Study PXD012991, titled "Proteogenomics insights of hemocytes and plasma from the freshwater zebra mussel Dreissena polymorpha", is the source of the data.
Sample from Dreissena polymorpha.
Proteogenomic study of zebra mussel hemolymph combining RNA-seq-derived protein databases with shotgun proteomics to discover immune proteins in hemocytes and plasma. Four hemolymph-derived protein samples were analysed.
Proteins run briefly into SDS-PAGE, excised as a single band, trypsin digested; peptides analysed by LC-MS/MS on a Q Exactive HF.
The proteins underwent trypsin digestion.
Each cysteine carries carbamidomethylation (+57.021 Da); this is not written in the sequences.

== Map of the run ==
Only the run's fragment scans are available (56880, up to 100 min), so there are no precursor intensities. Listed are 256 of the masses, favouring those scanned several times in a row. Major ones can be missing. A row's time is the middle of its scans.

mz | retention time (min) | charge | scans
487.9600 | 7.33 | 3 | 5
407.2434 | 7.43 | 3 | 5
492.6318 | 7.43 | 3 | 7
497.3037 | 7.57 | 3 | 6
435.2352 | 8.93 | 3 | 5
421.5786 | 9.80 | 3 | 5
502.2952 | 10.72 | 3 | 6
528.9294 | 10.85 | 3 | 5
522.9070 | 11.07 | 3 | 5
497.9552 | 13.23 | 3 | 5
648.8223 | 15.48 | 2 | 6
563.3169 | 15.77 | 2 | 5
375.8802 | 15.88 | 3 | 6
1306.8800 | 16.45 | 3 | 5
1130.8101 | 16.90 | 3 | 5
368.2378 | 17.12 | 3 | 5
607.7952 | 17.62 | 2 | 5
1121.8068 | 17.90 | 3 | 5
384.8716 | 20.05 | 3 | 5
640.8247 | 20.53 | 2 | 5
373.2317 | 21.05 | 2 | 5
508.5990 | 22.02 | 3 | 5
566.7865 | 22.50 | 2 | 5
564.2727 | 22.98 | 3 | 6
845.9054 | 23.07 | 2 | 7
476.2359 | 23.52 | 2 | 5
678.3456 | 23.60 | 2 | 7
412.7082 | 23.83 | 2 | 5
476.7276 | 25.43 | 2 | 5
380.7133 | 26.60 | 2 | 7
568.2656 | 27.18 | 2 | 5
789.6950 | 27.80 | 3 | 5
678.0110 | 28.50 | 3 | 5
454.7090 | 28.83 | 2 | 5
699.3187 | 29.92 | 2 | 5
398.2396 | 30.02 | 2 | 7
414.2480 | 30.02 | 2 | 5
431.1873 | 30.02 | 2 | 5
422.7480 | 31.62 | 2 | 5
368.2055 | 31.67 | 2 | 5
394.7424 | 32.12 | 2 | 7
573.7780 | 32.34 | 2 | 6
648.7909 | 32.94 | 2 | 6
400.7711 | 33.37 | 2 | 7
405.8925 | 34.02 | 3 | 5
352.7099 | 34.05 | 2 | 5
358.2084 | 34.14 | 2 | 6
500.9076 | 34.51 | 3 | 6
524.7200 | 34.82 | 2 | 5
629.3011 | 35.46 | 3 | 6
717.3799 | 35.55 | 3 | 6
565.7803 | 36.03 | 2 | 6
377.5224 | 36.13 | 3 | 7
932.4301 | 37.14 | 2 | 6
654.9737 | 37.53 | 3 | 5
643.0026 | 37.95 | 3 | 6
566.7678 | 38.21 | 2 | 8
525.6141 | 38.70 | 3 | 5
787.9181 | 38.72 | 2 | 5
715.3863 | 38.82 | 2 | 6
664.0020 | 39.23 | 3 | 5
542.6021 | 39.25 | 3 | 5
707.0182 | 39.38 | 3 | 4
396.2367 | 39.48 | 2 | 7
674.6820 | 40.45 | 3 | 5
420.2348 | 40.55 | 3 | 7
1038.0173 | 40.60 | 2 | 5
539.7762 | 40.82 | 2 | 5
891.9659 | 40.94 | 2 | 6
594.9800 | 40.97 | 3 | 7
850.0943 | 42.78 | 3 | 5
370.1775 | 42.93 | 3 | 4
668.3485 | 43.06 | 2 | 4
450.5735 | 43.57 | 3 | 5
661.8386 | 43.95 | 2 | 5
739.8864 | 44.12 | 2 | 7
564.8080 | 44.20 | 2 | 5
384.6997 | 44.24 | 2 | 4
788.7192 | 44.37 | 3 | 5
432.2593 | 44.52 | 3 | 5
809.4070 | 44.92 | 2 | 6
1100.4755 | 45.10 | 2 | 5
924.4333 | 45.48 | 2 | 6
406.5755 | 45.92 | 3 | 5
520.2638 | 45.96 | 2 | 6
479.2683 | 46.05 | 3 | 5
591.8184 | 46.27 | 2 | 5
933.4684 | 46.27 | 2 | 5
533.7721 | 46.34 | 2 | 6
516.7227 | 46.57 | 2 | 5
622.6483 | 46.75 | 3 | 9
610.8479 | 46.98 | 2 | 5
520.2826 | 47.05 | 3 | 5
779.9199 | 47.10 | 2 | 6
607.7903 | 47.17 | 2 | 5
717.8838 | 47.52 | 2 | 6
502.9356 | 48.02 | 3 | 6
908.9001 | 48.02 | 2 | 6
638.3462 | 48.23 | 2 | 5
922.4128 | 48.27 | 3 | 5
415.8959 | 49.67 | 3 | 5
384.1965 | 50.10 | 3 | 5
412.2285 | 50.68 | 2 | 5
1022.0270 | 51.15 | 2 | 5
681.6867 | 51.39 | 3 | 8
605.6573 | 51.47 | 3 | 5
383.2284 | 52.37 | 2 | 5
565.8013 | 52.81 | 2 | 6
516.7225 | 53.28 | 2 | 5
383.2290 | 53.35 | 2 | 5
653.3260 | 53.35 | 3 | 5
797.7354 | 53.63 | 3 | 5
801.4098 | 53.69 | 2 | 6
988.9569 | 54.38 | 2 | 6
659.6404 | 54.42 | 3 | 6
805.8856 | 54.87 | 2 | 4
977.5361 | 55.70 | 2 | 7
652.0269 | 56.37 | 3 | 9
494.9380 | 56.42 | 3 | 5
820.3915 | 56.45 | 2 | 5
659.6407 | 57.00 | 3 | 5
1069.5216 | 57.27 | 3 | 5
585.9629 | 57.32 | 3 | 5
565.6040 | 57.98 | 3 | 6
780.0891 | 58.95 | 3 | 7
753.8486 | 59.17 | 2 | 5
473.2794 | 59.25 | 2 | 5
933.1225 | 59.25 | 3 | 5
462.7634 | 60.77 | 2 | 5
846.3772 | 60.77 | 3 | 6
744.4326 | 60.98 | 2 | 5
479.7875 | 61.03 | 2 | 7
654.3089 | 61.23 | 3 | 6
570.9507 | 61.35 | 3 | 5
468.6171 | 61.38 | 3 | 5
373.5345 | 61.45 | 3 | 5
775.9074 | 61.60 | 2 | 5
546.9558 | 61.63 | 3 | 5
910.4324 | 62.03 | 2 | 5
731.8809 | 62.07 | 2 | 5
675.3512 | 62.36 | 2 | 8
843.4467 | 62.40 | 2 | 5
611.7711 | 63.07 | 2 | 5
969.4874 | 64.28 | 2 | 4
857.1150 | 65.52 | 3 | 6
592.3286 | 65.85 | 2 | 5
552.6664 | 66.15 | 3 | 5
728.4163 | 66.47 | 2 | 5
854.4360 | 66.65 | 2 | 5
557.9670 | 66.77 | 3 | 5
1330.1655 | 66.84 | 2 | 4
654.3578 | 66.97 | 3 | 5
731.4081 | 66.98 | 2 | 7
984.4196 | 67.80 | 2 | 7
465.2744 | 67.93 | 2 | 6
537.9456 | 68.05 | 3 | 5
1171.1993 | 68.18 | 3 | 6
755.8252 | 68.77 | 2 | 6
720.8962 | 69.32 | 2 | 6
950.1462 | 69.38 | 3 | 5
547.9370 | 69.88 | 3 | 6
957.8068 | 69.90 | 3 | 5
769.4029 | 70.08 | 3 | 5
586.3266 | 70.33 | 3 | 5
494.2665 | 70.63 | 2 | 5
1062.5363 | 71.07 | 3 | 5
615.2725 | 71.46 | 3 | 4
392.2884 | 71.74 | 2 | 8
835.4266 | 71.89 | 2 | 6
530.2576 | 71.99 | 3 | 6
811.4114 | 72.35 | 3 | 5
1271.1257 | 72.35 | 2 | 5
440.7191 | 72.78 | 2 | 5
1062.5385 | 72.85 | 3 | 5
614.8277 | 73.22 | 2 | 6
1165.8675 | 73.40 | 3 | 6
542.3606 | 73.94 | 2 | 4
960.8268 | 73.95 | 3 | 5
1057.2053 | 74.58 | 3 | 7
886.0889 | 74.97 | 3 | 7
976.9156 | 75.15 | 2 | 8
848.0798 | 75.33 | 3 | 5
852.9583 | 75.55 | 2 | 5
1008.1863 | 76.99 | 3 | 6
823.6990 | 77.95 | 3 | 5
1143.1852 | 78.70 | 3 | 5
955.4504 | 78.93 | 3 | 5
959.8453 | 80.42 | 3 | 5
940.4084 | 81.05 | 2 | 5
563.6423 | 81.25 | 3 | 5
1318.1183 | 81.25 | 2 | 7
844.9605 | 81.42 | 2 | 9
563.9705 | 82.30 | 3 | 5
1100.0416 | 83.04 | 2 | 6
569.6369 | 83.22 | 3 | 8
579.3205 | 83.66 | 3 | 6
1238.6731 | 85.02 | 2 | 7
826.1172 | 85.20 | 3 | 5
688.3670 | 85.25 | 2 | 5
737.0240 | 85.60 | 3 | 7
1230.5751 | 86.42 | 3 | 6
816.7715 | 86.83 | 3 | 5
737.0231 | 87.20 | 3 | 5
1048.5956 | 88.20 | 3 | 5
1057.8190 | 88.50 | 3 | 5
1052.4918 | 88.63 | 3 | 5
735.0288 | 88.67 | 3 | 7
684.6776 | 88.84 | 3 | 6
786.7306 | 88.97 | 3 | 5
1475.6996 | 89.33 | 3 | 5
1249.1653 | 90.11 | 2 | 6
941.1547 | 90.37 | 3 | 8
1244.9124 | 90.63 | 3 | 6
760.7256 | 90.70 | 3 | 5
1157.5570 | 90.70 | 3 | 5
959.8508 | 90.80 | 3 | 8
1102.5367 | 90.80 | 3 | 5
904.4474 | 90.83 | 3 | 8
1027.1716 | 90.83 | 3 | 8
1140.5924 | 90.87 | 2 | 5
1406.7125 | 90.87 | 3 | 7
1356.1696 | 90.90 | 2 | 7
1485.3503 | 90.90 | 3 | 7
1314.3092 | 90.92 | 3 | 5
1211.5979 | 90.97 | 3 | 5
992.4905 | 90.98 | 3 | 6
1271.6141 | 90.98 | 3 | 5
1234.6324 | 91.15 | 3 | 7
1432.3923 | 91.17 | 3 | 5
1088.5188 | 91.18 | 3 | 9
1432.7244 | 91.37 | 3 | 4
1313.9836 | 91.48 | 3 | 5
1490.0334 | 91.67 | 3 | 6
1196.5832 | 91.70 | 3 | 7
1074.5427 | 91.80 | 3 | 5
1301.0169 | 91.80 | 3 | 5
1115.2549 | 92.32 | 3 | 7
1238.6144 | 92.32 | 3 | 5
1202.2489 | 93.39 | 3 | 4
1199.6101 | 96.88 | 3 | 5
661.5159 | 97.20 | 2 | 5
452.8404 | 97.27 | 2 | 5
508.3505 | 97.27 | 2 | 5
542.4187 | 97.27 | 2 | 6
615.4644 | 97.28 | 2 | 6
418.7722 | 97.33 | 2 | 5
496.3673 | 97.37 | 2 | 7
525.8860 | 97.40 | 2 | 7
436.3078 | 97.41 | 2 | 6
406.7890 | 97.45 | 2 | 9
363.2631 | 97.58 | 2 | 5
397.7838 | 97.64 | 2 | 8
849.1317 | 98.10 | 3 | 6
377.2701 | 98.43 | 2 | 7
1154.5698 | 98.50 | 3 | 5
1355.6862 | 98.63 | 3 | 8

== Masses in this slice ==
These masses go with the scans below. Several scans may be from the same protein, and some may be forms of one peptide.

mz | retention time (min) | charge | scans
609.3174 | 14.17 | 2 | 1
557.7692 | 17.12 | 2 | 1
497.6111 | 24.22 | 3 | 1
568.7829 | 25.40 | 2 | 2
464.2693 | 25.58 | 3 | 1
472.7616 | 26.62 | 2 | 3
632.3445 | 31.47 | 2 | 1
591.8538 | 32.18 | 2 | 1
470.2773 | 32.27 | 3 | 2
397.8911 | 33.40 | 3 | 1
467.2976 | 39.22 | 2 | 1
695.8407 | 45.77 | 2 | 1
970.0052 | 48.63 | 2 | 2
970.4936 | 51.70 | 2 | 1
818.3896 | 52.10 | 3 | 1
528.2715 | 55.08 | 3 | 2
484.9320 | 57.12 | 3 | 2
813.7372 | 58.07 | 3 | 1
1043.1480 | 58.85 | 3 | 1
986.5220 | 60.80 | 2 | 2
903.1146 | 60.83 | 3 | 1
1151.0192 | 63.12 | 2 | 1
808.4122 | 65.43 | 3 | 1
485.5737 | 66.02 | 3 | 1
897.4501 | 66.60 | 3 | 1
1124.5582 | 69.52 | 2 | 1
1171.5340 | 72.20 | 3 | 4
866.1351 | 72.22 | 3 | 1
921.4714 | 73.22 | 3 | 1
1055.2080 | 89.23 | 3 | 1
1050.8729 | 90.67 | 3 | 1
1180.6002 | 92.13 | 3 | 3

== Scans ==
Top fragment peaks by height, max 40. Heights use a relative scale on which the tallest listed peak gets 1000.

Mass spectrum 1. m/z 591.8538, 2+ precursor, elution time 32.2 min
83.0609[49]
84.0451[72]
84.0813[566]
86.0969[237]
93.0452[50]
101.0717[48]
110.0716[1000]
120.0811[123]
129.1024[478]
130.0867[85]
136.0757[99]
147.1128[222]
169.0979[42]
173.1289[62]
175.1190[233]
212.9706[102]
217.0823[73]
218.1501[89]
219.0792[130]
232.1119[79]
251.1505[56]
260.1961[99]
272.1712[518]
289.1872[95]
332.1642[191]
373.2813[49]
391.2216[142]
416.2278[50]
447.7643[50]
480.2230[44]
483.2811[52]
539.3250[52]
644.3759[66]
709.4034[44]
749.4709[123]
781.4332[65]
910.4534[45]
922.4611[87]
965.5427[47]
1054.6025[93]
Likeliest peptide: KGFTPLHIAAK
Probability: 99%
Other contenders: none
Source protein: Ankyrin (DPMN_032706, A0A9D4RKC4)
Peak assignments:
- y1, 147.1128
- y2, 218.1501
- y3, 289.1872
- y5, 539.3250
- y7, 749.4709
- y10, 1054.6025
- b6, 644.3759
- b7, 781.4332
- b7++, 391.2216
- b8++, 447.7643
- b9++, 483.2811
- y1-H2O, 129.1024
- y1-NH3, 130.0867
- b2-NH3, 169.0979
- b4-H2O, 416.2278
- LH internal, 251.1505
- imm. K-NH3, 84.0813
- imm. L/I, 86.0969
- imm. H, 110.0716
- imm. F, 120.0811

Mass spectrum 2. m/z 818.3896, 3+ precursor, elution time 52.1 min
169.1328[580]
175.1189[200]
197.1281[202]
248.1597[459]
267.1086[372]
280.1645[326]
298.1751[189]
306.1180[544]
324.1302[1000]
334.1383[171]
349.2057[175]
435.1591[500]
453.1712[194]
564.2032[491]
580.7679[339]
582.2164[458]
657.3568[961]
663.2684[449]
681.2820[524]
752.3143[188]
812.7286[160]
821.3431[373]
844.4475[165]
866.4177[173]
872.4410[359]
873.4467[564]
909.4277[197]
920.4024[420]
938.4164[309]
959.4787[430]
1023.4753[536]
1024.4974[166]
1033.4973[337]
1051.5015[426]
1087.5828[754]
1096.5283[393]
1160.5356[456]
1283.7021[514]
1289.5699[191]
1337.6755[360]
Likeliest peptide: EGHEEVASVLLEHDANLNM[Oxidation]TTK
Probability: 99%
Other contenders: none
Source protein: Ankyrin (DPMN_032706, A0A9D4RKC4)
Peak assignments:
- y2, 248.1597
- y3, 349.2057
- y9, 1023.4753
- y10, 1160.5356
- y10++, 580.7679
- y11, 1289.5699
- b3, 324.1302
- b4, 453.1712
- b5, 582.2164
- b6, 681.2820
- b7, 752.3143
- b9, 938.4164
- b10, 1051.5015
- y8-CH4SO, 844.4475
- y9-CH4SO, 959.4787
- y10-CH4SO, 1096.5283
- b3-H2O, 306.1180
- b4-H2O, 435.1591
- b5-H2O, 564.2032
- b6-H2O, 663.2684
- b8-H2O, 821.3431
- b9-H2O, 920.4024
- b10-H2O, 1033.4973
- precursor-NH3+++, 812.7286
- HE internal, 267.1086

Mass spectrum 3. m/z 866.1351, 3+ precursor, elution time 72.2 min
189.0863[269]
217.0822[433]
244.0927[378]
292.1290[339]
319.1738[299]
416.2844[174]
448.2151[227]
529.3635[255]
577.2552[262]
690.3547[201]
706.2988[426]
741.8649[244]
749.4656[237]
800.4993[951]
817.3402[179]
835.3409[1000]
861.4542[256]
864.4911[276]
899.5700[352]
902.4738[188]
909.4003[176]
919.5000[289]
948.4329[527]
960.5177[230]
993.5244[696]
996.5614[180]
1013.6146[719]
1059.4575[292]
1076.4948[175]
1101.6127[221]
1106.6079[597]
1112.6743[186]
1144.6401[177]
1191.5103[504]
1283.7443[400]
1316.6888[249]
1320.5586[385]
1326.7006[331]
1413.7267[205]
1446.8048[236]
Likeliest peptide: SGFTPLHIASHYGNVNVGTLLIQR as its M+2 isotope
Probability: 90%
Other contenders: none
Source protein: Ankyrin (DPMN_032706, A0A9D4RKC4)
Peak assignments:
- y7, 800.4993
- y8, 899.5700
- y9, 1013.6146
- y10, 1112.6743
- y12, 1283.7443
- y13, 1446.8048
- y20++, 1101.6127
- b3, 292.1290
- b14++, 741.8649
- y17-NH3++, 919.5000
- b10-H2O, 993.5244

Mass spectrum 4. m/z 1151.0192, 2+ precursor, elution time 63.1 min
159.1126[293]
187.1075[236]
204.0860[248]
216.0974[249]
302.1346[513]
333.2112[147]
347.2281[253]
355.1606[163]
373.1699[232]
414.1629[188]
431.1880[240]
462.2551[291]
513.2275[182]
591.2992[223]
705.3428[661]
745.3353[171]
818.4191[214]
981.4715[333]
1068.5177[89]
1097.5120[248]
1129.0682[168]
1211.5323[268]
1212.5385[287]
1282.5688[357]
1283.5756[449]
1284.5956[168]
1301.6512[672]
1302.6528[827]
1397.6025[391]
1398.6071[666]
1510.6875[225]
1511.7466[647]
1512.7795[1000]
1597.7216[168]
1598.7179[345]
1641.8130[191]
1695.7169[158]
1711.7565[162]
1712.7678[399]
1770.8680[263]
Likeliest peptide: SVDASQNSLDADDYINEDSLK as its M+2 isotope
Probability: 98%
Other contenders: none
Source protein: Ankyrin (DPMN_032706, A0A9D4RKC4)
Peak assignments:
- y3, 347.2281
- y4, 462.2551
- y5, 591.2992
- y6, 705.3428
- y7, 818.4191
- y8, 981.4715
- y10, 1211.5323
- y11, 1282.5688
- y12, 1397.6025
- y13, 1510.6875
- y14, 1597.7216
- y15, 1711.7565
- b2, 187.1075
- b3, 302.1346
- b4, 373.1699
- b4-H2O, 355.1606
- a2, 159.1126
- SQ internal, 216.0974
- y10 13C, 1212.5385
- y11 13C, 1283.5756
- y12 13C, 1398.6071
- y14 13C, 1598.7179
- y15 13C, 1712.7678

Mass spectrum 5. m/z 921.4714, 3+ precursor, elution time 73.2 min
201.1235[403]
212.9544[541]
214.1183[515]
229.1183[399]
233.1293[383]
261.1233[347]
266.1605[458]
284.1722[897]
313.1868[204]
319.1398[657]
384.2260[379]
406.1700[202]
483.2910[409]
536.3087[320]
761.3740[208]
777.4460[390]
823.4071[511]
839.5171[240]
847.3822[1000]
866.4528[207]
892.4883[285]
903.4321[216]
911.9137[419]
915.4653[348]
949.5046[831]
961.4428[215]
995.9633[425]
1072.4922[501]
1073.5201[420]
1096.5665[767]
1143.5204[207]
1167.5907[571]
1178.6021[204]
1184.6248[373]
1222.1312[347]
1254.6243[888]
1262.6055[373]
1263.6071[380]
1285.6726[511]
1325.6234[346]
Likeliest peptide: NGFSPLHLASQEGHTDMVSLLLEHK as its M+2 isotope
Probability: 85%
Other contenders: none
Source protein: Ankyrin (DPMN_032706, A0A9D4RKC4)
Peak assignments:
- y2, 284.1722
- y10, 1184.6248
- y11, 1285.6726
- b3, 319.1398
- b4, 406.1700
- b8, 866.4528
- b17++, 911.9137
- b18++, 961.4428
- y2-H2O, 266.1605
- y10-NH3, 1167.5907
- y16-H2O++, 903.4321
- b12-H2O, 1263.6071
- b19-H2O++, 995.9633

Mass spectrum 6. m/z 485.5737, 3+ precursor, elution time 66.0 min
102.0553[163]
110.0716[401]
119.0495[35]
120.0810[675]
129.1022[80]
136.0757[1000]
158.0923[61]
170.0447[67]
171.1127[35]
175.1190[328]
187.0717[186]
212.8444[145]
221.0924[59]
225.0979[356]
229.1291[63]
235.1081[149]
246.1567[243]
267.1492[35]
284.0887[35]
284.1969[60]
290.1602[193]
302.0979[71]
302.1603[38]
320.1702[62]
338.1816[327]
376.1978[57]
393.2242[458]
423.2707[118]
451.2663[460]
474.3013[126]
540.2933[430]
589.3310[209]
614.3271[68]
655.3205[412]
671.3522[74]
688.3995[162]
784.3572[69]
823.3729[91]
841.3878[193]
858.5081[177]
Likeliest peptide: HSLLYGEDFFAR
Probability: 99%
Other contenders: none
Source protein: Ankyrin (DPMN_032706, A0A9D4RKC4)
Peak assignments:
- y1, 175.1190
- y2, 246.1567
- y3, 393.2242
- y4, 540.2933
- y5, 655.3205
- y6, 784.3572
- y7, 841.3878
- b2, 225.0979
- b3, 338.1816
- b4, 451.2663
- b5, 614.3271
- b6, 671.3522
- y1-NH3, 158.0923
- y2-NH3, 229.1291
- y3-NH3, 376.1978
- y7-H2O, 823.3729
- b3-H2O, 320.1702
- a4, 423.2707
- GE internal, 187.0717
- YG internal, 221.0924
- GED-H2O internal, 284.0887
- GED internal, 302.0979
- imm. E, 102.0553
- imm. H, 110.0716
- imm. F, 120.0810
- imm. Y, 136.0757
Probably mixed in: LGLVDISVR, charge 2, m/z 486.30; its peaks: b2 171.1127, b3 284.1969, y4 474.3013, y5 589.3310, y6 688.3995, y8 858.5081

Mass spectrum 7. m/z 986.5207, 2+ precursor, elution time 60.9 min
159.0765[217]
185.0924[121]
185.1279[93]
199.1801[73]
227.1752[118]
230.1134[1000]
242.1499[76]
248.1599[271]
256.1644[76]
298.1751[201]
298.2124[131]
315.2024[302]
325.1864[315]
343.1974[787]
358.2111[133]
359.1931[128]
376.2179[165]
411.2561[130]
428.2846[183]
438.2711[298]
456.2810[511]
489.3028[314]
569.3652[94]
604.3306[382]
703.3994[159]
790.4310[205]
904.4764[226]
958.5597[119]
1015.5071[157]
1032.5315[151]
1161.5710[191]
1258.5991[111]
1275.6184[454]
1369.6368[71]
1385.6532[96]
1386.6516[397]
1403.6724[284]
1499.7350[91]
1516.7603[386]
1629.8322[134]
Likeliest peptide: SAALLLQNEQNSVDLQTK
Probability: 99%
Other contenders: none
Source protein: Ankyrin (DPMN_032706, A0A9D4RKC4)
Peak assignments:
- y2, 248.1599
- y3, 376.2179
- y4, 489.3028
- y5, 604.3306
- y6, 703.3994
- y7, 790.4310
- y8, 904.4764
- y9, 1032.5315
- y10, 1161.5710
- y11, 1275.6184
- y12, 1403.6724
- y13, 1516.7603
- y14, 1629.8322
- b2, 159.0765
- b3, 230.1134
- b4, 343.1974
- b5, 456.2810
- b6, 569.3652
- y3-H2O, 358.2111
- y3-NH3, 359.1931
- y9-NH3, 1015.5071
- y11-NH3, 1258.5991
- y12-H2O, 1385.6532
- y12-NH3, 1386.6516
- y13-NH3, 1499.7350
- b4-H2O, 325.1864
- b5-H2O, 438.2711
- a4, 315.2024
- a5, 428.2846
- AL internal, 185.1279
- LL-CO internal, 199.1801
- LL internal, 227.1752
- LQ internal, 242.1499
- AAL internal, 256.1644
- ALL internal, 298.2124

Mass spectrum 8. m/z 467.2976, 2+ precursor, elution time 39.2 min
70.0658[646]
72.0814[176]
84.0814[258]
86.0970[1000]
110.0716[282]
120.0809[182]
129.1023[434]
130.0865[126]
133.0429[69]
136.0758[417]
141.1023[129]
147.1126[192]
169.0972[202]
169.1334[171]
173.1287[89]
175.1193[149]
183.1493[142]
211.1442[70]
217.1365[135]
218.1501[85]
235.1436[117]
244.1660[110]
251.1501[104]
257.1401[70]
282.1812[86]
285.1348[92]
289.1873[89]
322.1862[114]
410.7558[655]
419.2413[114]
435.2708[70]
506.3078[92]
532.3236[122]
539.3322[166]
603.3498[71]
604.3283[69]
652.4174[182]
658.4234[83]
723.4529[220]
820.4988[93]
Likeliest peptide: LPALHIAAK
Probability: 99%
Other contenders: none
Source protein: Ankyrin (DPMN_032706, A0A9D4RKC4)
Peak assignments:
- y1, 147.1126
- y2, 218.1501
- y3, 289.1873
- y5, 539.3322
- y6, 652.4174
- y7, 723.4529
- y8, 820.4988
- y8++, 410.7558
- b2, 211.1442
- b3, 282.1812
- b5, 532.3236
- y1-H2O, 129.1023
- y1-NH3, 130.0865
- a2, 183.1493
- PA-CO internal, 141.1023
- PA internal, 169.0972
- LH internal, 251.1501
- ALH internal, 322.1862
- PALH internal, 419.2413
- ALHI internal, 435.2708
- imm. P, 70.0658
- imm. K-NH3, 84.0814
- imm. L/I, 86.0970
- imm. H, 110.0716

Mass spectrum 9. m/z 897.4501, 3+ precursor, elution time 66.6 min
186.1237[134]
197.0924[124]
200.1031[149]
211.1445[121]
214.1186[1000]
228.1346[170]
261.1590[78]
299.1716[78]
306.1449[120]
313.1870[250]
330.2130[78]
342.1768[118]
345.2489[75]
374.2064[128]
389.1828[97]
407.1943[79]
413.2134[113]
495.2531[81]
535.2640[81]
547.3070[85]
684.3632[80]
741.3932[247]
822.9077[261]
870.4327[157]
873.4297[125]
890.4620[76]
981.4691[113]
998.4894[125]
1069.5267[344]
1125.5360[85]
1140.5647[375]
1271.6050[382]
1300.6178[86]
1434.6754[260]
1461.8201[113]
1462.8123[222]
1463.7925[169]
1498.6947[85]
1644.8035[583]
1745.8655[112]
Likeliest peptide: VNVQAQTGFTPLYMAAQEGHSDVVK
Probability: 99%
Other contenders: none
Source protein: Ankyrin (DPMN_032706, A0A9D4RKC4)
Peak assignments:
- y3, 345.2489
- y5, 547.3070
- y6, 684.3632
- y8, 870.4327
- y9, 998.4894
- y10, 1069.5267
- y10++, 535.2640
- y11, 1140.5647
- y12, 1271.6050
- y13, 1434.6754
- y15, 1644.8035
- y15++, 822.9077
- y16, 1745.8655
- y16++, 873.4297
- y21++, 1125.5360
- b2, 214.1186
- b3, 313.1870
- b7, 741.3932
- y9-NH3, 981.4691
- b2-NH3, 197.0924
- b5-NH3, 495.2531
- a2, 186.1237
- QA internal, 200.1031
- PL internal, 211.1445
- VQ internal, 228.1346
- VQA internal, 299.1716
- TGF internal, 306.1449
- NVQ internal, 342.1768
- PLY internal, 374.2064
- TGFT internal, 407.1943
- NVQA internal, 413.2134

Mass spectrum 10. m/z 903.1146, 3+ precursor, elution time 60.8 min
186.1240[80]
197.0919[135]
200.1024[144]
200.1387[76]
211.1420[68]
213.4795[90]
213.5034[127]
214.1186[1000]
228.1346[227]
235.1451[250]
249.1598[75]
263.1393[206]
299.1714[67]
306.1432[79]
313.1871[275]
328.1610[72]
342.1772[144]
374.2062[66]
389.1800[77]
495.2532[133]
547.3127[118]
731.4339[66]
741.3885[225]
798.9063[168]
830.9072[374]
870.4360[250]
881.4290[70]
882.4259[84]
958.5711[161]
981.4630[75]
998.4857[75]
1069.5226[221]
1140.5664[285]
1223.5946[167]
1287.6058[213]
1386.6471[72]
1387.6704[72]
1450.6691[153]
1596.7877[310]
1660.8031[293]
Likeliest peptide: VNVQAQTGFTPLYM[Oxidation]AAQEGHSDVVK as its M+1 isotope
Probability: 98%
Other contenders: none
Source protein: Ankyrin (DPMN_032706, A0A9D4RKC4)
Peak assignments:
- y5, 547.3127
- y8, 870.4360
- y9, 998.4857
- y10, 1069.5226
- y11, 1140.5664
- y12, 1287.6058
- y13, 1450.6691
- y15, 1660.8031
- y15++, 830.9072
- y16++, 881.4290
- b2, 214.1186
- b3, 313.1871
- b7, 741.3885
- y9-NH3, 981.4630
- y15-CH4SO++, 798.9063
- b2-NH3, 197.0919
- b5-NH3, 495.2532
- a2, 186.1240
- QA internal, 200.1024
- VQ-CO internal, 200.1387
- VQ internal, 228.1346
- VQA internal, 299.1714
- TGF internal, 306.1432
- QAQ internal, 328.1610
- NVQ internal, 342.1772
- PLY internal, 374.2062

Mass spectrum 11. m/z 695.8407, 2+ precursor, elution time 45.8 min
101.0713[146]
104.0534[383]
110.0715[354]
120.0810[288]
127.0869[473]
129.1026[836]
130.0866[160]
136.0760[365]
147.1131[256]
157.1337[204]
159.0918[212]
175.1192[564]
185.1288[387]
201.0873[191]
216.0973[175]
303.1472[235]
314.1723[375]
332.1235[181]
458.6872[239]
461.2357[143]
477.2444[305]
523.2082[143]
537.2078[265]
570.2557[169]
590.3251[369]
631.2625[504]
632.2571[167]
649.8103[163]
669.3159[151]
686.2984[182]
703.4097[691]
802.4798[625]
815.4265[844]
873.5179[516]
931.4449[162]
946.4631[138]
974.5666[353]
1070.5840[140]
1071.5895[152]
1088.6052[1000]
Likeliest peptide: IAEMMPGASGAEVK
Probability: 90%
Other contenders: none
Source protein: AAA+ ATPase domain-containing protein (DPMN_057700, A0A9D4C0Q5)
Peak assignments:
- y1, 147.1131
- y9, 815.4265
- y10, 946.4631
- b2, 185.1288
- b3, 314.1723
- y1-H2O, 129.1026
- y1-NH3, 130.0866
- a2, 157.1337
- GAS internal, 216.0973
- imm. M, 104.0534

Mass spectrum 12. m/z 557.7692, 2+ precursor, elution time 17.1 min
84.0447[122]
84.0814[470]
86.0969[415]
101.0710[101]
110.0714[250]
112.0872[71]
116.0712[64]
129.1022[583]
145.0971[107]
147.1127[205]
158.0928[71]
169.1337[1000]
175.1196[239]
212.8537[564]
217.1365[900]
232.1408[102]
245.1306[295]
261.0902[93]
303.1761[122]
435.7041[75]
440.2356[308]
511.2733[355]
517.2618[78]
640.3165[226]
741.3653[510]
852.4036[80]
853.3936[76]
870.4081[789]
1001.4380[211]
Likeliest peptide: LMETEAHAGR
Probability: 99%
Other contenders: none
Source protein: Ankyrin (DPMN_032706, A0A9D4RKC4)
Peak assignments:
- y1, 175.1196
- y2, 232.1408
- y3, 303.1761
- y4, 440.2356
- y5, 511.2733
- y6, 640.3165
- y7, 741.3653
- y8, 870.4081
- y8++, 435.7041
- y9, 1001.4380
- b2, 245.1306
- y1-NH3, 158.0928
- y8-H2O, 852.4036
- y8-NH3, 853.3936
- a2, 217.1365
- ME internal, 261.0902
- imm. E-H2O, 84.0447
- imm. L/I, 86.0969
- imm. H, 110.0714
- imm. R-NH3, 112.0872

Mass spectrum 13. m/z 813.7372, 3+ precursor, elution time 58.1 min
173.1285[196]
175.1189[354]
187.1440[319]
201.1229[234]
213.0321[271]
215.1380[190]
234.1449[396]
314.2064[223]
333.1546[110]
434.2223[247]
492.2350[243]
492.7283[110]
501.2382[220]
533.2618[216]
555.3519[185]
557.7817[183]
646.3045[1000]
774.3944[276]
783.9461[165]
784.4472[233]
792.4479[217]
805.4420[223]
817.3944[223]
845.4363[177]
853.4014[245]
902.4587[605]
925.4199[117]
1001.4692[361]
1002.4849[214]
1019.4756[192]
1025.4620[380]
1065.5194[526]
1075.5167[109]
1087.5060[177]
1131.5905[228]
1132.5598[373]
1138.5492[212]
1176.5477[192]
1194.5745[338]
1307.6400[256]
Likeliest peptide: KNQM[Oxidation]DIATTLLEYGAKPDAESK
Probability: 99%
Other contenders: none
Source protein: Ankyrin (DPMN_032706, A0A9D4RKC4)
Peak assignments:
- y2, 234.1449
- y4, 434.2223
- y6, 646.3045
- y7, 774.3944
- y8, 845.4363
- y9, 902.4587
- y10, 1065.5194
- y10++, 533.2618
- y11, 1194.5745
- y12, 1307.6400
- b7, 817.3944
- b9, 1019.4756
- b10, 1132.5598
- y11-H2O, 1176.5477
- b9-H2O, 1001.4692
- b9-H2O++, 501.2382
- b10-H2O++, 557.7817
- b21-NH3++, 1138.5492
- TL-CO internal, 187.1440
- TL internal, 215.1380

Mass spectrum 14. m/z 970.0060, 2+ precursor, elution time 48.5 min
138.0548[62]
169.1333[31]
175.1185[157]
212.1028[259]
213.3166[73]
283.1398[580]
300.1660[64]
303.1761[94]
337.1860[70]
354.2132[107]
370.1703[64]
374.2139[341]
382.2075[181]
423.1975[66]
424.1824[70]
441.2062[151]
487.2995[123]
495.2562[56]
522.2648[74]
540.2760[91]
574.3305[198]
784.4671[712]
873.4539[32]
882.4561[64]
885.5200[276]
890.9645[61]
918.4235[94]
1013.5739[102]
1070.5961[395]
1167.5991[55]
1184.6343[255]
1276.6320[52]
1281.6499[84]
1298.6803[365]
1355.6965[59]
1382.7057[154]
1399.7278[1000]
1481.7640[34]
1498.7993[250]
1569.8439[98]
Likeliest peptide: ASPNAVTNNGQTPLSIAQR
Probability: 99%
Other contenders: none
Source protein: Ankyrin (DPMN_032706, A0A9D4RKC4)
Peak assignments:
- y1, 175.1185
- y2, 303.1761
- y3, 374.2139
- y4, 487.2995
- y5, 574.3305
- y7, 784.4671
- y8, 885.5200
- y9, 1013.5739
- y10, 1070.5961
- y11, 1184.6343
- y12, 1298.6803
- y13, 1399.7278
- y14, 1498.7993
- y15, 1569.8439
- y17++, 890.9645
- b4, 370.1703
- b5, 441.2062
- b6, 540.2760
- y11-NH3, 1167.5991
- y12-NH3, 1281.6499
- y13-NH3, 1382.7057
- y14-NH3, 1481.7640
- y17-NH3++, 882.4561
- b5-H2O, 423.1975
- b5-NH3, 424.1824
- b6-H2O, 522.2648
- PN internal, 212.1028
- PNA internal, 283.1398
- PNAV internal, 382.2075

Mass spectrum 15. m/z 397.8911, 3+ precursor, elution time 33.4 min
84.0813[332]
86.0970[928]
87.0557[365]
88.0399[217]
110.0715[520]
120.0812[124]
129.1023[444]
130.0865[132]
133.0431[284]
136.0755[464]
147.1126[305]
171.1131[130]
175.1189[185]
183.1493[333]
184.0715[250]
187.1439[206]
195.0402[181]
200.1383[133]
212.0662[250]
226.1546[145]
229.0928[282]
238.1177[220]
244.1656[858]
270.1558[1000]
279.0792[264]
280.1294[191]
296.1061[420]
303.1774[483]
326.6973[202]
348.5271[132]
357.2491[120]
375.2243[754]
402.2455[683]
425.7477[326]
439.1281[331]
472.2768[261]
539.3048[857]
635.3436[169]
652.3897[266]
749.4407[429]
Likeliest peptide: NNITPLHVAGR
Probability: 99%
Other contenders: none
Source protein: Ankyrin (DPMN_032706, A0A9D4RKC4)
Peak assignments:
- y1, 175.1189
- y3, 303.1774
- y4, 402.2455
- y5, 539.3048
- y5++, 270.1558
- y6, 652.3897
- y6++, 326.6973
- y7, 749.4407
- y7++, 375.2243
- y8++, 425.7477
- b2, 229.0928
- b2-NH3, 212.0662
- a1, 87.0557
- VA internal, 171.1131
- imm. L/I, 86.0970
- imm. H, 110.0715

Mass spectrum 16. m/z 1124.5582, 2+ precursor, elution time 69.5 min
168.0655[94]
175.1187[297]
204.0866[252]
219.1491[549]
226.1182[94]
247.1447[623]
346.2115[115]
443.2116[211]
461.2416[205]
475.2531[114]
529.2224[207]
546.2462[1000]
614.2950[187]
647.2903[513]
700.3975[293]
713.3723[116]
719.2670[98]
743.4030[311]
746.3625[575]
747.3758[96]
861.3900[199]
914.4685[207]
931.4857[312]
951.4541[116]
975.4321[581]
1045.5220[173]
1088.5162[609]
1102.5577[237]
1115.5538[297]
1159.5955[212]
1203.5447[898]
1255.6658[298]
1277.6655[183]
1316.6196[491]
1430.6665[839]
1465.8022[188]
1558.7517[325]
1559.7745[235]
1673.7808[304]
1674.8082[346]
Likeliest peptide: FVVDLDKNIDINDVTPNCR as its M+1 isotope
Probability: 99%
Other contenders: none
Source protein: AAA+ ATPase domain-containing protein (DPMN_057700, A0A9D4C0Q5)
Peak assignments:
- y1, 175.1187
- y4, 546.2462
- y5, 647.2903
- y6, 746.3625
- y7, 861.3900
- y8, 975.4321
- y9, 1088.5162
- y10, 1203.5447
- y11, 1316.6196
- y12, 1430.6665
- y13, 1558.7517
- y14, 1673.7808
- y16++, 951.4541
- b2, 247.1447
- b3, 346.2115
- b4, 461.2416
- b8, 931.4857
- b10, 1159.5955
- y4-NH3, 529.2224
- b8-NH3, 914.4685
- b11-NH3, 1255.6658
- a2, 219.1491
- precursor-NH3++, 1115.5538
- VDLD internal, 443.2116

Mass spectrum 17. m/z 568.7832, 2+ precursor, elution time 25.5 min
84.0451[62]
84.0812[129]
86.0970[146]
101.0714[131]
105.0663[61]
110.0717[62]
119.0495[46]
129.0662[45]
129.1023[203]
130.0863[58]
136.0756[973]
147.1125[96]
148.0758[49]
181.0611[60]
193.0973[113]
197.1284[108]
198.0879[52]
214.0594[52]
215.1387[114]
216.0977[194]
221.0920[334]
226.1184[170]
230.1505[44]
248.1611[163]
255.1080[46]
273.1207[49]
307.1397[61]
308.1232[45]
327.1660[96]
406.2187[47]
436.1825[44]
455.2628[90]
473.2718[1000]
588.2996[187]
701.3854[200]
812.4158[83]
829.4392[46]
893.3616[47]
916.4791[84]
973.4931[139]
Likeliest peptide: YGSQIDPQTK
Probability: 99%
Other contenders: none
Source protein: Ankyrin (DPMN_032706, A0A9D4RKC4)
Peak assignments:
- y1, 147.1125
- y2, 248.1611
- y4, 473.2718
- y5, 588.2996
- y6, 701.3854
- y7, 829.4392
- y8, 916.4791
- y9, 973.4931
- b2, 221.0920
- b3, 308.1232
- b4, 436.1825
- y1-H2O, 129.1023
- y1-NH3, 130.0863
- y2-H2O, 230.1505
- y4-H2O, 455.2628
- y7-NH3, 812.4158
- y7-H2O++, 406.2187
- a2, 193.0973
- SQ-H2O internal, 198.0879
- SQ internal, 216.0977
- PQ internal, 226.1184
- GSQ-H2O internal, 255.1080
- GSQ internal, 273.1207
- PQT internal, 327.1660
- imm. Q-NH3, 84.0451
- imm. K-NH3, 84.0812
- imm. L/I, 86.0970
- imm. Q, 101.0714
- imm. Y, 136.0756

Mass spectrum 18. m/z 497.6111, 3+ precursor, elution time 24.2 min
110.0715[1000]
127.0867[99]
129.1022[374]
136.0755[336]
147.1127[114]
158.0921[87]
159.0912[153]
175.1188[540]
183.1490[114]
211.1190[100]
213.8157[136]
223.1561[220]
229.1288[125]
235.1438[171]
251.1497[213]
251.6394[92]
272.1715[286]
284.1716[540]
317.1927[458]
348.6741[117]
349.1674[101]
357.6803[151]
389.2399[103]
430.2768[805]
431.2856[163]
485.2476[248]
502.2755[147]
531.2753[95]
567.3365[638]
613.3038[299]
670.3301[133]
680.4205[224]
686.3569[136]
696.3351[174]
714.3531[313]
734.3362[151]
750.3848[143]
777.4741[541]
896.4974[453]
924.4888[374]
Likeliest peptide: AREQQTPLHIAAR
Probability: 99%
Other contenders: none
Source protein: Ankyrin (DPMN_032706, A0A9D4RKC4)
Peak assignments:
- y1, 175.1188
- y3, 317.1927
- y4, 430.2768
- y5, 567.3365
- y5++, 284.1716
- y6, 680.4205
- y7, 777.4741
- y7++, 389.2399
- b4, 485.2476
- b5, 613.3038
- b6, 714.3531
- b6++, 357.6803
- b8, 924.4888
- b9++, 531.2753
- y1-NH3, 158.0921
- y2-NH3, 229.1288
- b2-NH3, 211.1190
- b6-H2O, 696.3351
- b6-H2O++, 348.6741
- b6-NH3++, 349.1674
- a6, 686.3569
- a8, 896.4974
- LH-CO internal, 223.1561
- LH internal, 251.1497
- imm. H, 110.0715

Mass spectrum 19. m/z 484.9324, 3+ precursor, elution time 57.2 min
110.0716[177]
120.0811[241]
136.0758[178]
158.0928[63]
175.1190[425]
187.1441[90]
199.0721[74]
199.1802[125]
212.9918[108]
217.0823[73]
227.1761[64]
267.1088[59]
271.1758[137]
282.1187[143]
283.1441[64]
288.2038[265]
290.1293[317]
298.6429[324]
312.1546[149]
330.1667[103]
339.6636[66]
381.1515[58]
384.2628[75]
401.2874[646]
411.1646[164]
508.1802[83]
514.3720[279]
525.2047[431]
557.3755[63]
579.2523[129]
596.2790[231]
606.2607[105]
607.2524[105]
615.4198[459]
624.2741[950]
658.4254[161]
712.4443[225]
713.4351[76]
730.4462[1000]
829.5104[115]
Likeliest peptide: SGHENVVDTLLIR
Probability: 99%
Other contenders: none
Source protein: Ankyrin (DPMN_032706, A0A9D4RKC4)
Peak assignments:
- y1, 175.1190
- y2, 288.2038
- y3, 401.2874
- y4, 514.3720
- y5, 615.4198
- y6, 730.4462
- y7, 829.5104
- b3, 282.1187
- b4, 411.1646
- b5, 525.2047
- b6, 624.2741
- y1-NH3, 158.0928
- y2-NH3, 271.1758
- y3-NH3, 384.2628
- b5-NH3, 508.1802
- b6-H2O, 606.2607
- b6-NH3, 607.2524
- a6, 596.2790
- DT-H2O internal, 199.0721
- LL-CO internal, 199.1802
- DT internal, 217.0823
- LL internal, 227.1761
- HE internal, 267.1088
- DTL-H2O internal, 312.1546
- DTL internal, 330.1667
- HEN internal, 381.1515
- imm. H, 110.0716

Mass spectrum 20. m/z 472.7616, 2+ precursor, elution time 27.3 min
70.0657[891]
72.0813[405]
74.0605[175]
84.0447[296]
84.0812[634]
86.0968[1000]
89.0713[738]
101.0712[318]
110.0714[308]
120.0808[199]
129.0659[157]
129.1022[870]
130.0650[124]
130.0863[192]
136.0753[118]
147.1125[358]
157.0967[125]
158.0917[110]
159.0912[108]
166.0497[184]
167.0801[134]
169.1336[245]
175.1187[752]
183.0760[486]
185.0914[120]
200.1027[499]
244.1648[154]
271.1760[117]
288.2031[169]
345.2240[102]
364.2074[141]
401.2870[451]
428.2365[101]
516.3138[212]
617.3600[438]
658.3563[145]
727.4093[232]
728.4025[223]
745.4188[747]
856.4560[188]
Likeliest peptide: AQQTDIIR
Probability: 99%
Other contenders: none
Source protein: Ankyrin (DPMN_032706, A0A9D4RKC4)
Peak assignments:
- y1, 175.1187
- y2, 288.2031
- y3, 401.2870
- y4, 516.3138
- y5, 617.3600
- y6, 745.4188
- b2, 200.1027
- y1-NH3, 158.0917
- y2-NH3, 271.1760
- y6-H2O, 727.4093
- y6-H2O++, 364.2074
- y7-NH3, 856.4560
- y7-H2O++, 428.2365
- b2-NH3, 183.0760
- imm. T, 74.0605
- imm. Q-NH3, 84.0447
- imm. L/I, 86.0968
- imm. Q, 101.0712

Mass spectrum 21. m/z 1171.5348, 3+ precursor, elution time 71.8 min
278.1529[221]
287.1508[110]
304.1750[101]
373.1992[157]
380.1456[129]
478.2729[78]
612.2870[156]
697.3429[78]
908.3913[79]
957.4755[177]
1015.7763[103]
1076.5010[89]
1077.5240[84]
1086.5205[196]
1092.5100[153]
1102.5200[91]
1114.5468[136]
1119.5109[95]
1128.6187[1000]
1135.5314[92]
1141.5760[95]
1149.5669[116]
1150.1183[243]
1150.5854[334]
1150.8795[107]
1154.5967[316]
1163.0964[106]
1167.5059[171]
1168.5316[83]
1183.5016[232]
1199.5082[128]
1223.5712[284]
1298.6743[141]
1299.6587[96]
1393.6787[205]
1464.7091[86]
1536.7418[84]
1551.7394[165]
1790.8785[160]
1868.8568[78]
Likeliest peptide: not identified

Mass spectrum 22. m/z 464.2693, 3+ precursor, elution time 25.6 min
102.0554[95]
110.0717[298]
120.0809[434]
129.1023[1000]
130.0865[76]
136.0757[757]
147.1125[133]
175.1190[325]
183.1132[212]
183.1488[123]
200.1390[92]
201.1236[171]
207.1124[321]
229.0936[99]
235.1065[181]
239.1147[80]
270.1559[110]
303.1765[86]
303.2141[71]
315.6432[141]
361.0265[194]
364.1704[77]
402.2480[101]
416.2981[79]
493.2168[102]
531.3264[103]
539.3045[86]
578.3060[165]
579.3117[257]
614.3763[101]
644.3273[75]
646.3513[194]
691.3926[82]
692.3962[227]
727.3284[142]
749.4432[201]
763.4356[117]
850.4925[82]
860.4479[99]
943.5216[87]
Against scan 15, this peptide measures about 199.13 Da heavier. The peaks in common include that scan's y1, y3, y4, y5, y5++ and y7.
Likeliest peptide: AKNNITPLHVAGR
Probability: 99%
Other contenders: none
Source protein: Ankyrin (DPMN_032706, A0A9D4RKC4)
Peak assignments:
- y1, 175.1190
- y3, 303.1765
- y4, 402.2480
- y5, 539.3045
- y5++, 270.1559
- y7, 749.4432
- y8, 850.4925
- b2, 200.1390
- b2-NH3, 183.1132
- imm. H, 110.0717

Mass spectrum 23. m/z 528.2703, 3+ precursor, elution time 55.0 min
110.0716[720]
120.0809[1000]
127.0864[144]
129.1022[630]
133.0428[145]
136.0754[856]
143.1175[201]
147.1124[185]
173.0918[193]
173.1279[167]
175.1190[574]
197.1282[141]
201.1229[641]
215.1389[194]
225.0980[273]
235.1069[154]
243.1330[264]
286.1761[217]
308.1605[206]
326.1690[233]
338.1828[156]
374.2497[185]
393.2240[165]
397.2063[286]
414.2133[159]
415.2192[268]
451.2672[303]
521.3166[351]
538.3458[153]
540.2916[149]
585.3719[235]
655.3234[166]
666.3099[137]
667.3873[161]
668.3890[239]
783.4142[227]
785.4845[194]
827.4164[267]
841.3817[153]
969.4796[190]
Relative to scan 6, the neutral mass is about 128.09 Da heavier. Recurring here: scan 6's b2, b3 and b4. Shifted by that mass: scan 6's y2 to 374.2497 (y3 here), y3 to 521.3166 (y4 here), y4 to 668.3890 (y5 here), y5 to 783.4142 (y6 here), y7 to 969.4796 (y8 here).
Likeliest peptide: HSLLYGEDFFARK
Probability: 99%
Other contenders: none
Source protein: Ankyrin (DPMN_032706, A0A9D4RKC4)
Peak assignments:
- y1, 147.1124
- y3, 374.2497
- y4, 521.3166
- y5, 668.3890
- y6, 783.4142
- y8, 969.4796
- b2, 225.0980
- b3, 338.1828
- b4, 451.2672
- y1-H2O, 129.1022
- SL-CO internal, 173.1279
- SL internal, 201.1229
- imm. H, 110.0716
- imm. F, 120.0809
- imm. Y, 136.0754

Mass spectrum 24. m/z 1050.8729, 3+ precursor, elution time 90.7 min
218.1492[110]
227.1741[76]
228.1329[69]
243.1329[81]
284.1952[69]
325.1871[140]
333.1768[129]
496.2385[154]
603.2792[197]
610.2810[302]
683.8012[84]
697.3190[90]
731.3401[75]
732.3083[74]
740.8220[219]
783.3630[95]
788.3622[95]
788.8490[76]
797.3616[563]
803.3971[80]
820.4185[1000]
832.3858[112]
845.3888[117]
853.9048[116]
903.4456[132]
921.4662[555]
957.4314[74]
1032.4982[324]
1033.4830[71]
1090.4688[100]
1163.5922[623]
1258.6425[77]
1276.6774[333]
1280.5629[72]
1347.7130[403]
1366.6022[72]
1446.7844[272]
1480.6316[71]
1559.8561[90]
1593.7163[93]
Likeliest peptide: LGYISVVDTLKDITEVTETITMGDDKYK as its M+3 isotope
Probability: 45%
Other contenders: none
Source protein: Ankyrin (DPMN_032706, A0A9D4RKC4), if the peptide is right
Peak assignments:
- y8, 957.4314

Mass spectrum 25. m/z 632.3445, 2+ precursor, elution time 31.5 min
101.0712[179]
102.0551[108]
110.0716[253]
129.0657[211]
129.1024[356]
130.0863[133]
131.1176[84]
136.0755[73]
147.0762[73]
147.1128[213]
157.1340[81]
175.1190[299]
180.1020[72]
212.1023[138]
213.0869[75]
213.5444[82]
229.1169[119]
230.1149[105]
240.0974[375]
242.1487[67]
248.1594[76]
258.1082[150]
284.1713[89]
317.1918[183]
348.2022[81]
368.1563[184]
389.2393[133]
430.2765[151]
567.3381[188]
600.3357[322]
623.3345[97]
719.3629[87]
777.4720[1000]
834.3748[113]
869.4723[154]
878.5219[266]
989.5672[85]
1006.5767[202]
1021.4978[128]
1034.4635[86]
Against scan 18, this peptide measures about 227.14 Da lighter. Recurring here: scan 18's y1, y3, y4, y5, y5++, y7 and y7++. Shifted by that mass: scan 18's b4 to 258.1082 (b2 here).
Likeliest peptide: EQQTPLHIAAR
Probability: 99%
Other contenders: none
Source protein: Ankyrin (DPMN_032706, A0A9D4RKC4)
Peak assignments:
- y1, 175.1190
- y3, 317.1918
- y4, 430.2765
- y5, 567.3381
- y5++, 284.1713
- y7, 777.4720
- y7++, 389.2393
- y8, 878.5219
- y9, 1006.5767
- b2, 258.1082
- b2-H2O, 240.0974
- b3-H2O, 368.1563
- a1, 102.0551
- a2, 230.1149
- precursor-H2O++, 623.3345
- PLH internal, 348.2022
- imm. Q, 101.0712
- imm. H, 110.0716

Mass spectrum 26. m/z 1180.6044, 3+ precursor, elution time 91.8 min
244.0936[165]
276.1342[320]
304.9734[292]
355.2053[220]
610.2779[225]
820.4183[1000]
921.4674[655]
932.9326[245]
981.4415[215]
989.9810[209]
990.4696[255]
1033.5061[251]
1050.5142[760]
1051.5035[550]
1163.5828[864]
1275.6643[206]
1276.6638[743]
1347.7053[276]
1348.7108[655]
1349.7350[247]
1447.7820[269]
Likeliest peptide: no reliable match

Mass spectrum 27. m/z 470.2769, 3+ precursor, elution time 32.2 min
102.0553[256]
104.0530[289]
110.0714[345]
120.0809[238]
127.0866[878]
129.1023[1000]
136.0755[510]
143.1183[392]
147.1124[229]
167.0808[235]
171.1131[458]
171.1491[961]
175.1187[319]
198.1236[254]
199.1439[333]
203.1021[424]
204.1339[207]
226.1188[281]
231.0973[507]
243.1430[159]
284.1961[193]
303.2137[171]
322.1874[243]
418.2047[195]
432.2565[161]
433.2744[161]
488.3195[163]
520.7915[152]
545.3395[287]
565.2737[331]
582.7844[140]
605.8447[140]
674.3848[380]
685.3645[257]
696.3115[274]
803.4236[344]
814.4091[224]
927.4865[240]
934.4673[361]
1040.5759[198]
Likeliest peptide: VVAVLLEHDTKGK
Probability: 99%
Other contenders: none
Source protein: Ankyrin (DPMN_032706, A0A9D4RKC4)
Peak assignments:
- y1, 147.1124
- y2, 204.1339
- y4, 433.2744
- y6, 685.3645
- y7, 814.4091
- y8, 927.4865
- y9, 1040.5759
- y9++, 520.7915
- y11++, 605.8447
- b2, 199.1439
- y1-H2O, 129.1023
- a2, 171.1491
- AVL internal, 284.1961
- imm. E, 102.0553
- imm. H, 110.0714

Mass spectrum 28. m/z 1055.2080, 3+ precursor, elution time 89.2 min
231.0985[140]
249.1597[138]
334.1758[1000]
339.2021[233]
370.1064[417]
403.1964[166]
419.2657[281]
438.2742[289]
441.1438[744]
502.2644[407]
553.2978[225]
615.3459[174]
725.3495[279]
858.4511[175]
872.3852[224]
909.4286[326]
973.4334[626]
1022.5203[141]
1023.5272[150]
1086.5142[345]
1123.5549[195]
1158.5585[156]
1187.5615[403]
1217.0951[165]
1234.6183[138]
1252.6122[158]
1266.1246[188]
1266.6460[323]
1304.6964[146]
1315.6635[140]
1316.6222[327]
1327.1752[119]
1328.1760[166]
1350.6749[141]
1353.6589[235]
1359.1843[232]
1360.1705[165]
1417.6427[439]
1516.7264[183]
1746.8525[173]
Likeliest peptide: LGYISVVDTLKDITEVTETITM[Oxidation]GDDKYK
Probability: 99%
Other contenders: none
Source protein: Ankyrin (DPMN_032706, A0A9D4RKC4)
Peak assignments:
- y3, 438.2742
- y4, 553.2978
- y6, 725.3495
- y7, 872.3852
- y8, 973.4334
- y9, 1086.5142
- y10, 1187.5615
- y11, 1316.6222
- y12, 1417.6427
- y13, 1516.7264
- y22++, 1266.1246
- y23++, 1315.6635
- y24++, 1359.1843
- b3, 334.1758
- b12, 1304.6964
- y8-CH4SO, 909.4286
- y9-CH4SO, 1022.5203
- y11-CH4SO, 1252.6122
- y12-CH4SO, 1353.6589
- y24-CH4SO++, 1327.1752
- y24-NH3++, 1350.6749
- b6-H2O, 615.3459
- TE internal, 231.0985
- y9-CH4SO 13C, 1023.5272

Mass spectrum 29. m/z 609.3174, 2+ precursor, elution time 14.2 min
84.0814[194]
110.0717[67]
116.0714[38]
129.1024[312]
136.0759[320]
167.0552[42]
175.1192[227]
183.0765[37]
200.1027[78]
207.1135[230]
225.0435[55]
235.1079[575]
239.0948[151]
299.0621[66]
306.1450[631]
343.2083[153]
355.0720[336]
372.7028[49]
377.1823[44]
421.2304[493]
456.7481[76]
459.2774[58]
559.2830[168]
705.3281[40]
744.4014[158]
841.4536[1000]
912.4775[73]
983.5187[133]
Likeliest peptide: YAAAPGKSEPAR
Probability: 99%
Other contenders: none
Source protein: Ankyrin (DPMN_032706, A0A9D4RKC4)
Peak assignments:
- y1, 175.1192
- y3, 343.2083
- y5, 559.2830
- y7, 744.4014
- y7++, 372.7028
- y8, 841.4536
- y8++, 421.2304
- y9++, 456.7481
- y10, 983.5187
- b2, 235.1079
- b3, 306.1450
- b4, 377.1823
- a2, 207.1135
- imm. K-NH3, 84.0814
- imm. Y, 136.0759

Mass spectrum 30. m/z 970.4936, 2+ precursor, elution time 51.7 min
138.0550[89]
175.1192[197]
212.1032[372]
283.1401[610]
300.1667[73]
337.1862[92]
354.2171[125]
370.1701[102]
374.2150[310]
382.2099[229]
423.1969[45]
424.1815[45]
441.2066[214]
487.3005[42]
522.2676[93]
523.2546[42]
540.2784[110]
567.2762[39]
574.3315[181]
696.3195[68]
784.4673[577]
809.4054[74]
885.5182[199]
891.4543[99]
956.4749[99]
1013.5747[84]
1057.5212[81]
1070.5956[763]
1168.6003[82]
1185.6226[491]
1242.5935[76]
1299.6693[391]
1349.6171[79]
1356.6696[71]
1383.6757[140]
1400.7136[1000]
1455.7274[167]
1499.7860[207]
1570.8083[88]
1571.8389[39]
Compared with scan 14, the neutral mass is about 0.98 Da heavier. Recurring here: that scan's y1, y3, y4, y5, y7, y8, y9 and y10. Shifted by that mass: that scan's y11 to 1185.6226, y12 to 1299.6693, y13 to 1400.7136, y14 to 1499.7860, y15 to 1570.8083.
Likeliest peptide: ASPNAVTNN[Deamidated]GQTPLSIAQR
Probability: 99%
Other contenders: none
Source protein: Ankyrin (DPMN_032706, A0A9D4RKC4)
Peak assignments:
- y1, 175.1192
- y3, 374.2150
- y4, 487.3005
- y5, 574.3315
- y7, 784.4673
- y8, 885.5182
- y9, 1013.5747
- y10, 1070.5956
- y11, 1185.6226
- y12, 1299.6693
- y13, 1400.7136
- y14, 1499.7860
- y15, 1570.8083
- y17++, 891.4543
- b4, 370.1701
- b5, 441.2066
- b6, 540.2784
- y11-NH3, 1168.6003
- y13-NH3, 1383.6757
- b5-H2O, 423.1969
- b5-NH3, 424.1815
- b6-H2O, 522.2676
- b6-NH3, 523.2546
- PN internal, 212.1032
- PNA internal, 283.1401
- PNAV internal, 382.2099

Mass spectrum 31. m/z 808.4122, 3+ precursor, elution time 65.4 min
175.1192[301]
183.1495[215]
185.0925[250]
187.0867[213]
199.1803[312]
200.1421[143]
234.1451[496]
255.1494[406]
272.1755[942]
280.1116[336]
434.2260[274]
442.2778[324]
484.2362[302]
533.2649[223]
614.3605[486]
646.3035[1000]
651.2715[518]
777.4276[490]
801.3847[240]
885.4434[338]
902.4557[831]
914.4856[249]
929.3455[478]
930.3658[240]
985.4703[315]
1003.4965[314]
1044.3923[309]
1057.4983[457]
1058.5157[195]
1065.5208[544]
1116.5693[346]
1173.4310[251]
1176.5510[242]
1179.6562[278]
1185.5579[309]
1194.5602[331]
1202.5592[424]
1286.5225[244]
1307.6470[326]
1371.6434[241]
Against scan 13, the neutral mass is about 15.97 Da lighter. The peaks in common include scan 13's y2, y4, y6, y10, y10++, y11 and y12. Shifted by that mass: that scan's b9 to 1003.4965, b10 to 1116.5693.
Likeliest peptide: KNQMDIATTLLEYGAKPDAESK
Probability: 90%
Other contenders: none
Source protein: Ankyrin (DPMN_032706, A0A9D4RKC4)
Peak assignments:
- y2, 234.1451
- y4, 434.2260
- y6, 646.3035
- y10, 1065.5208
- y10++, 533.2649
- y11, 1194.5602
- y12, 1307.6470
- b7, 801.3847
- b9, 1003.4965
- b10, 1116.5693
- y11-H2O, 1176.5510
- b4-H2O, 484.2362
- b9-H2O, 985.4703

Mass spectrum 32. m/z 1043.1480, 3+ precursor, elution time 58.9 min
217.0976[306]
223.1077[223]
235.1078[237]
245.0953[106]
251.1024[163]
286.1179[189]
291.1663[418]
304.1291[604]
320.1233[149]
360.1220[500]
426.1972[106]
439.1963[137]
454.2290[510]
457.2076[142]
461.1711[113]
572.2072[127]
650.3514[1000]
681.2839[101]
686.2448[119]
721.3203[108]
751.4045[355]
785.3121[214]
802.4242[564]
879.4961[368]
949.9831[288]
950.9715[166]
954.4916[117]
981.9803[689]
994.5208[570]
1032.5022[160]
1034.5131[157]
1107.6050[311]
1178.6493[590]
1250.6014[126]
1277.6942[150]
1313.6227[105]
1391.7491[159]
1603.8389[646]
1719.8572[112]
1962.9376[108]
Likeliest peptide: FSSYSGSSFNTPM[Oxidation]DPDNVAIDKTPVYSGK
Probability: 99%
Other contenders: none
Source protein: Ankyrin (DPMN_032706, A0A9D4RKC4)
Peak assignments:
- y3, 291.1663
- y4, 454.2290
- y6, 650.3514
- y7, 751.4045
- y8, 879.4961
- y9, 994.5208
- y10, 1107.6050
- y11, 1178.6493
- y12, 1277.6942
- y13, 1391.7491
- y15, 1603.8389
- y15++, 802.4242
- y18, 1962.9376
- y18++, 981.9803
- y19++, 1032.5022
- b2, 235.1078
- y18-CH4SO++, 949.9831
- y25-NH3++, 1313.6227
- b2-H2O, 217.0976
- b3-H2O, 304.1291
- b8-H2O, 785.3121
- SY-CO internal, 223.1077
- PM[Oxidation] internal, 245.0953
- SY internal, 251.1024
- PM[Oxidation]D internal, 360.1220
- PDNV internal, 426.1972
- TPM[Oxidation]D internal, 461.1711
- PM[Oxidation]DPDN internal, 686.2448

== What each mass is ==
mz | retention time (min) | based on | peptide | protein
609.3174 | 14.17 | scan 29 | YAAAPGKSEPAR | Ankyrin (A0A9D4RKC4)
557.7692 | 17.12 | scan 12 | LMETEAHAGR | Ankyrin (A0A9D4RKC4)
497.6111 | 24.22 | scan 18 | AREQQTPLHIAAR | Ankyrin (A0A9D4RKC4)
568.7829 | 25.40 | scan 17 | YGSQIDPQTK | Ankyrin (A0A9D4RKC4)
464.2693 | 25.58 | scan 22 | AKNNITPLHVAGR | Ankyrin (A0A9D4RKC4)
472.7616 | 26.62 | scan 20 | AQQTDIIR | Ankyrin (A0A9D4RKC4)
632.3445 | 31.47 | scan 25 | EQQTPLHIAAR | Ankyrin (A0A9D4RKC4)
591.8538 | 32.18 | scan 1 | KGFTPLHIAAK | Ankyrin (A0A9D4RKC4)
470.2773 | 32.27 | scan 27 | VVAVLLEHDTKGK | Ankyrin (A0A9D4RKC4)
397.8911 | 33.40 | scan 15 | NNITPLHVAGR | Ankyrin (A0A9D4RKC4)
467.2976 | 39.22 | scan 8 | LPALHIAAK | Ankyrin (A0A9D4RKC4)
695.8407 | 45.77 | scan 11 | IAEMMPGASGAEVK | AAA+ ATPase domain-containing protein (A0A9D4C0Q5)
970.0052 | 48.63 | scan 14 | ASPNAVTNNGQTPLSIAQR | Ankyrin (A0A9D4RKC4)
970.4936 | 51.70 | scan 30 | ASPNAVTNN[Deamidated]GQTPLSIAQR | Ankyrin (A0A9D4RKC4)
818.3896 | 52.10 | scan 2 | EGHEEVASVLLEHDANLNM[Oxidation]TTK | Ankyrin (A0A9D4RKC4)
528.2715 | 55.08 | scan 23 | HSLLYGEDFFARK | Ankyrin (A0A9D4RKC4)
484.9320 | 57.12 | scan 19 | SGHENVVDTLLIR | Ankyrin (A0A9D4RKC4)
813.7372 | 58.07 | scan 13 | KNQM[Oxidation]DIATTLLEYGAKPDAESK | Ankyrin (A0A9D4RKC4)
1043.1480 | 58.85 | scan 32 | FSSYSGSSFNTPM[Oxidation]DPDNVAIDKTPVYSGK | Ankyrin (A0A9D4RKC4)
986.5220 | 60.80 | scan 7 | SAALLLQNEQNSVDLQTK | Ankyrin (A0A9D4RKC4)
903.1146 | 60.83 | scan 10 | VNVQAQTGFTPLYM[Oxidation]AAQEGHSDVVK as its M+1 isotope | Ankyrin (A0A9D4RKC4)
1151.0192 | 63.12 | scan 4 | SVDASQNSLDADDYINEDSLK as its M+2 isotope | Ankyrin (A0A9D4RKC4)
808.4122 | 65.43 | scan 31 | KNQMDIATTLLEYGAKPDAESK | Ankyrin (A0A9D4RKC4)
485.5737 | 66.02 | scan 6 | HSLLYGEDFFAR | Ankyrin (A0A9D4RKC4)
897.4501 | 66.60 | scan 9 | VNVQAQTGFTPLYMAAQEGHSDVVK | Ankyrin (A0A9D4RKC4)
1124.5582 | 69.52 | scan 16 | FVVDLDKNIDINDVTPNCR as its M+1 isotope | AAA+ ATPase domain-containing protein (A0A9D4C0Q5)
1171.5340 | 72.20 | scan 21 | unlabelled | -
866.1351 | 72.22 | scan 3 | SGFTPLHIASHYGNVNVGTLLIQR as its M+2 isotope | Ankyrin (A0A9D4RKC4)
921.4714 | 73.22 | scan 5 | NGFSPLHLASQEGHTDMVSLLLEHK as its M+2 isotope | Ankyrin (A0A9D4RKC4)
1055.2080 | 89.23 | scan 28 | LGYISVVDTLKDITEVTETITM[Oxidation]GDDKYK | Ankyrin (A0A9D4RKC4)
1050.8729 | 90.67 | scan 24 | LGYISVVDTLKDITEVTETITMGDDKYK as its M+3 isotope (only a guess) | Ankyrin (A0A9D4RKC4), if the peptide is right
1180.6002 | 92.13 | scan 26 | unlabelled | -

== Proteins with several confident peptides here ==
- Scans 1, 2, 3, 4, 5, 6, 7, 8, 9, 10, 12, 13, 14, 15, 17, 18, 19, 20, 22, 23, 25, 27, 28, 29, 30, 31 and 32: 24 peptides of Ankyrin (DPMN_032706, A0A9D4RKC4). These scans cover residues 108-132, 163-175, 178-186, 192-233, 241-253, 287-299, 452-459, 472-484, 518-550, 617-663, 705-714, 773-819, 975-995, 997-1009, 1013-1022 and 1090-1130 of its 1138 residues. Scan 24 may belong here too.
- Scans 11 and 16: 2 peptides of AAA+ ATPase domain-containing protein (DPMN_057700, A0A9D4C0Q5). These scans cover residues 154-172 and 406-419 of its 465 residues.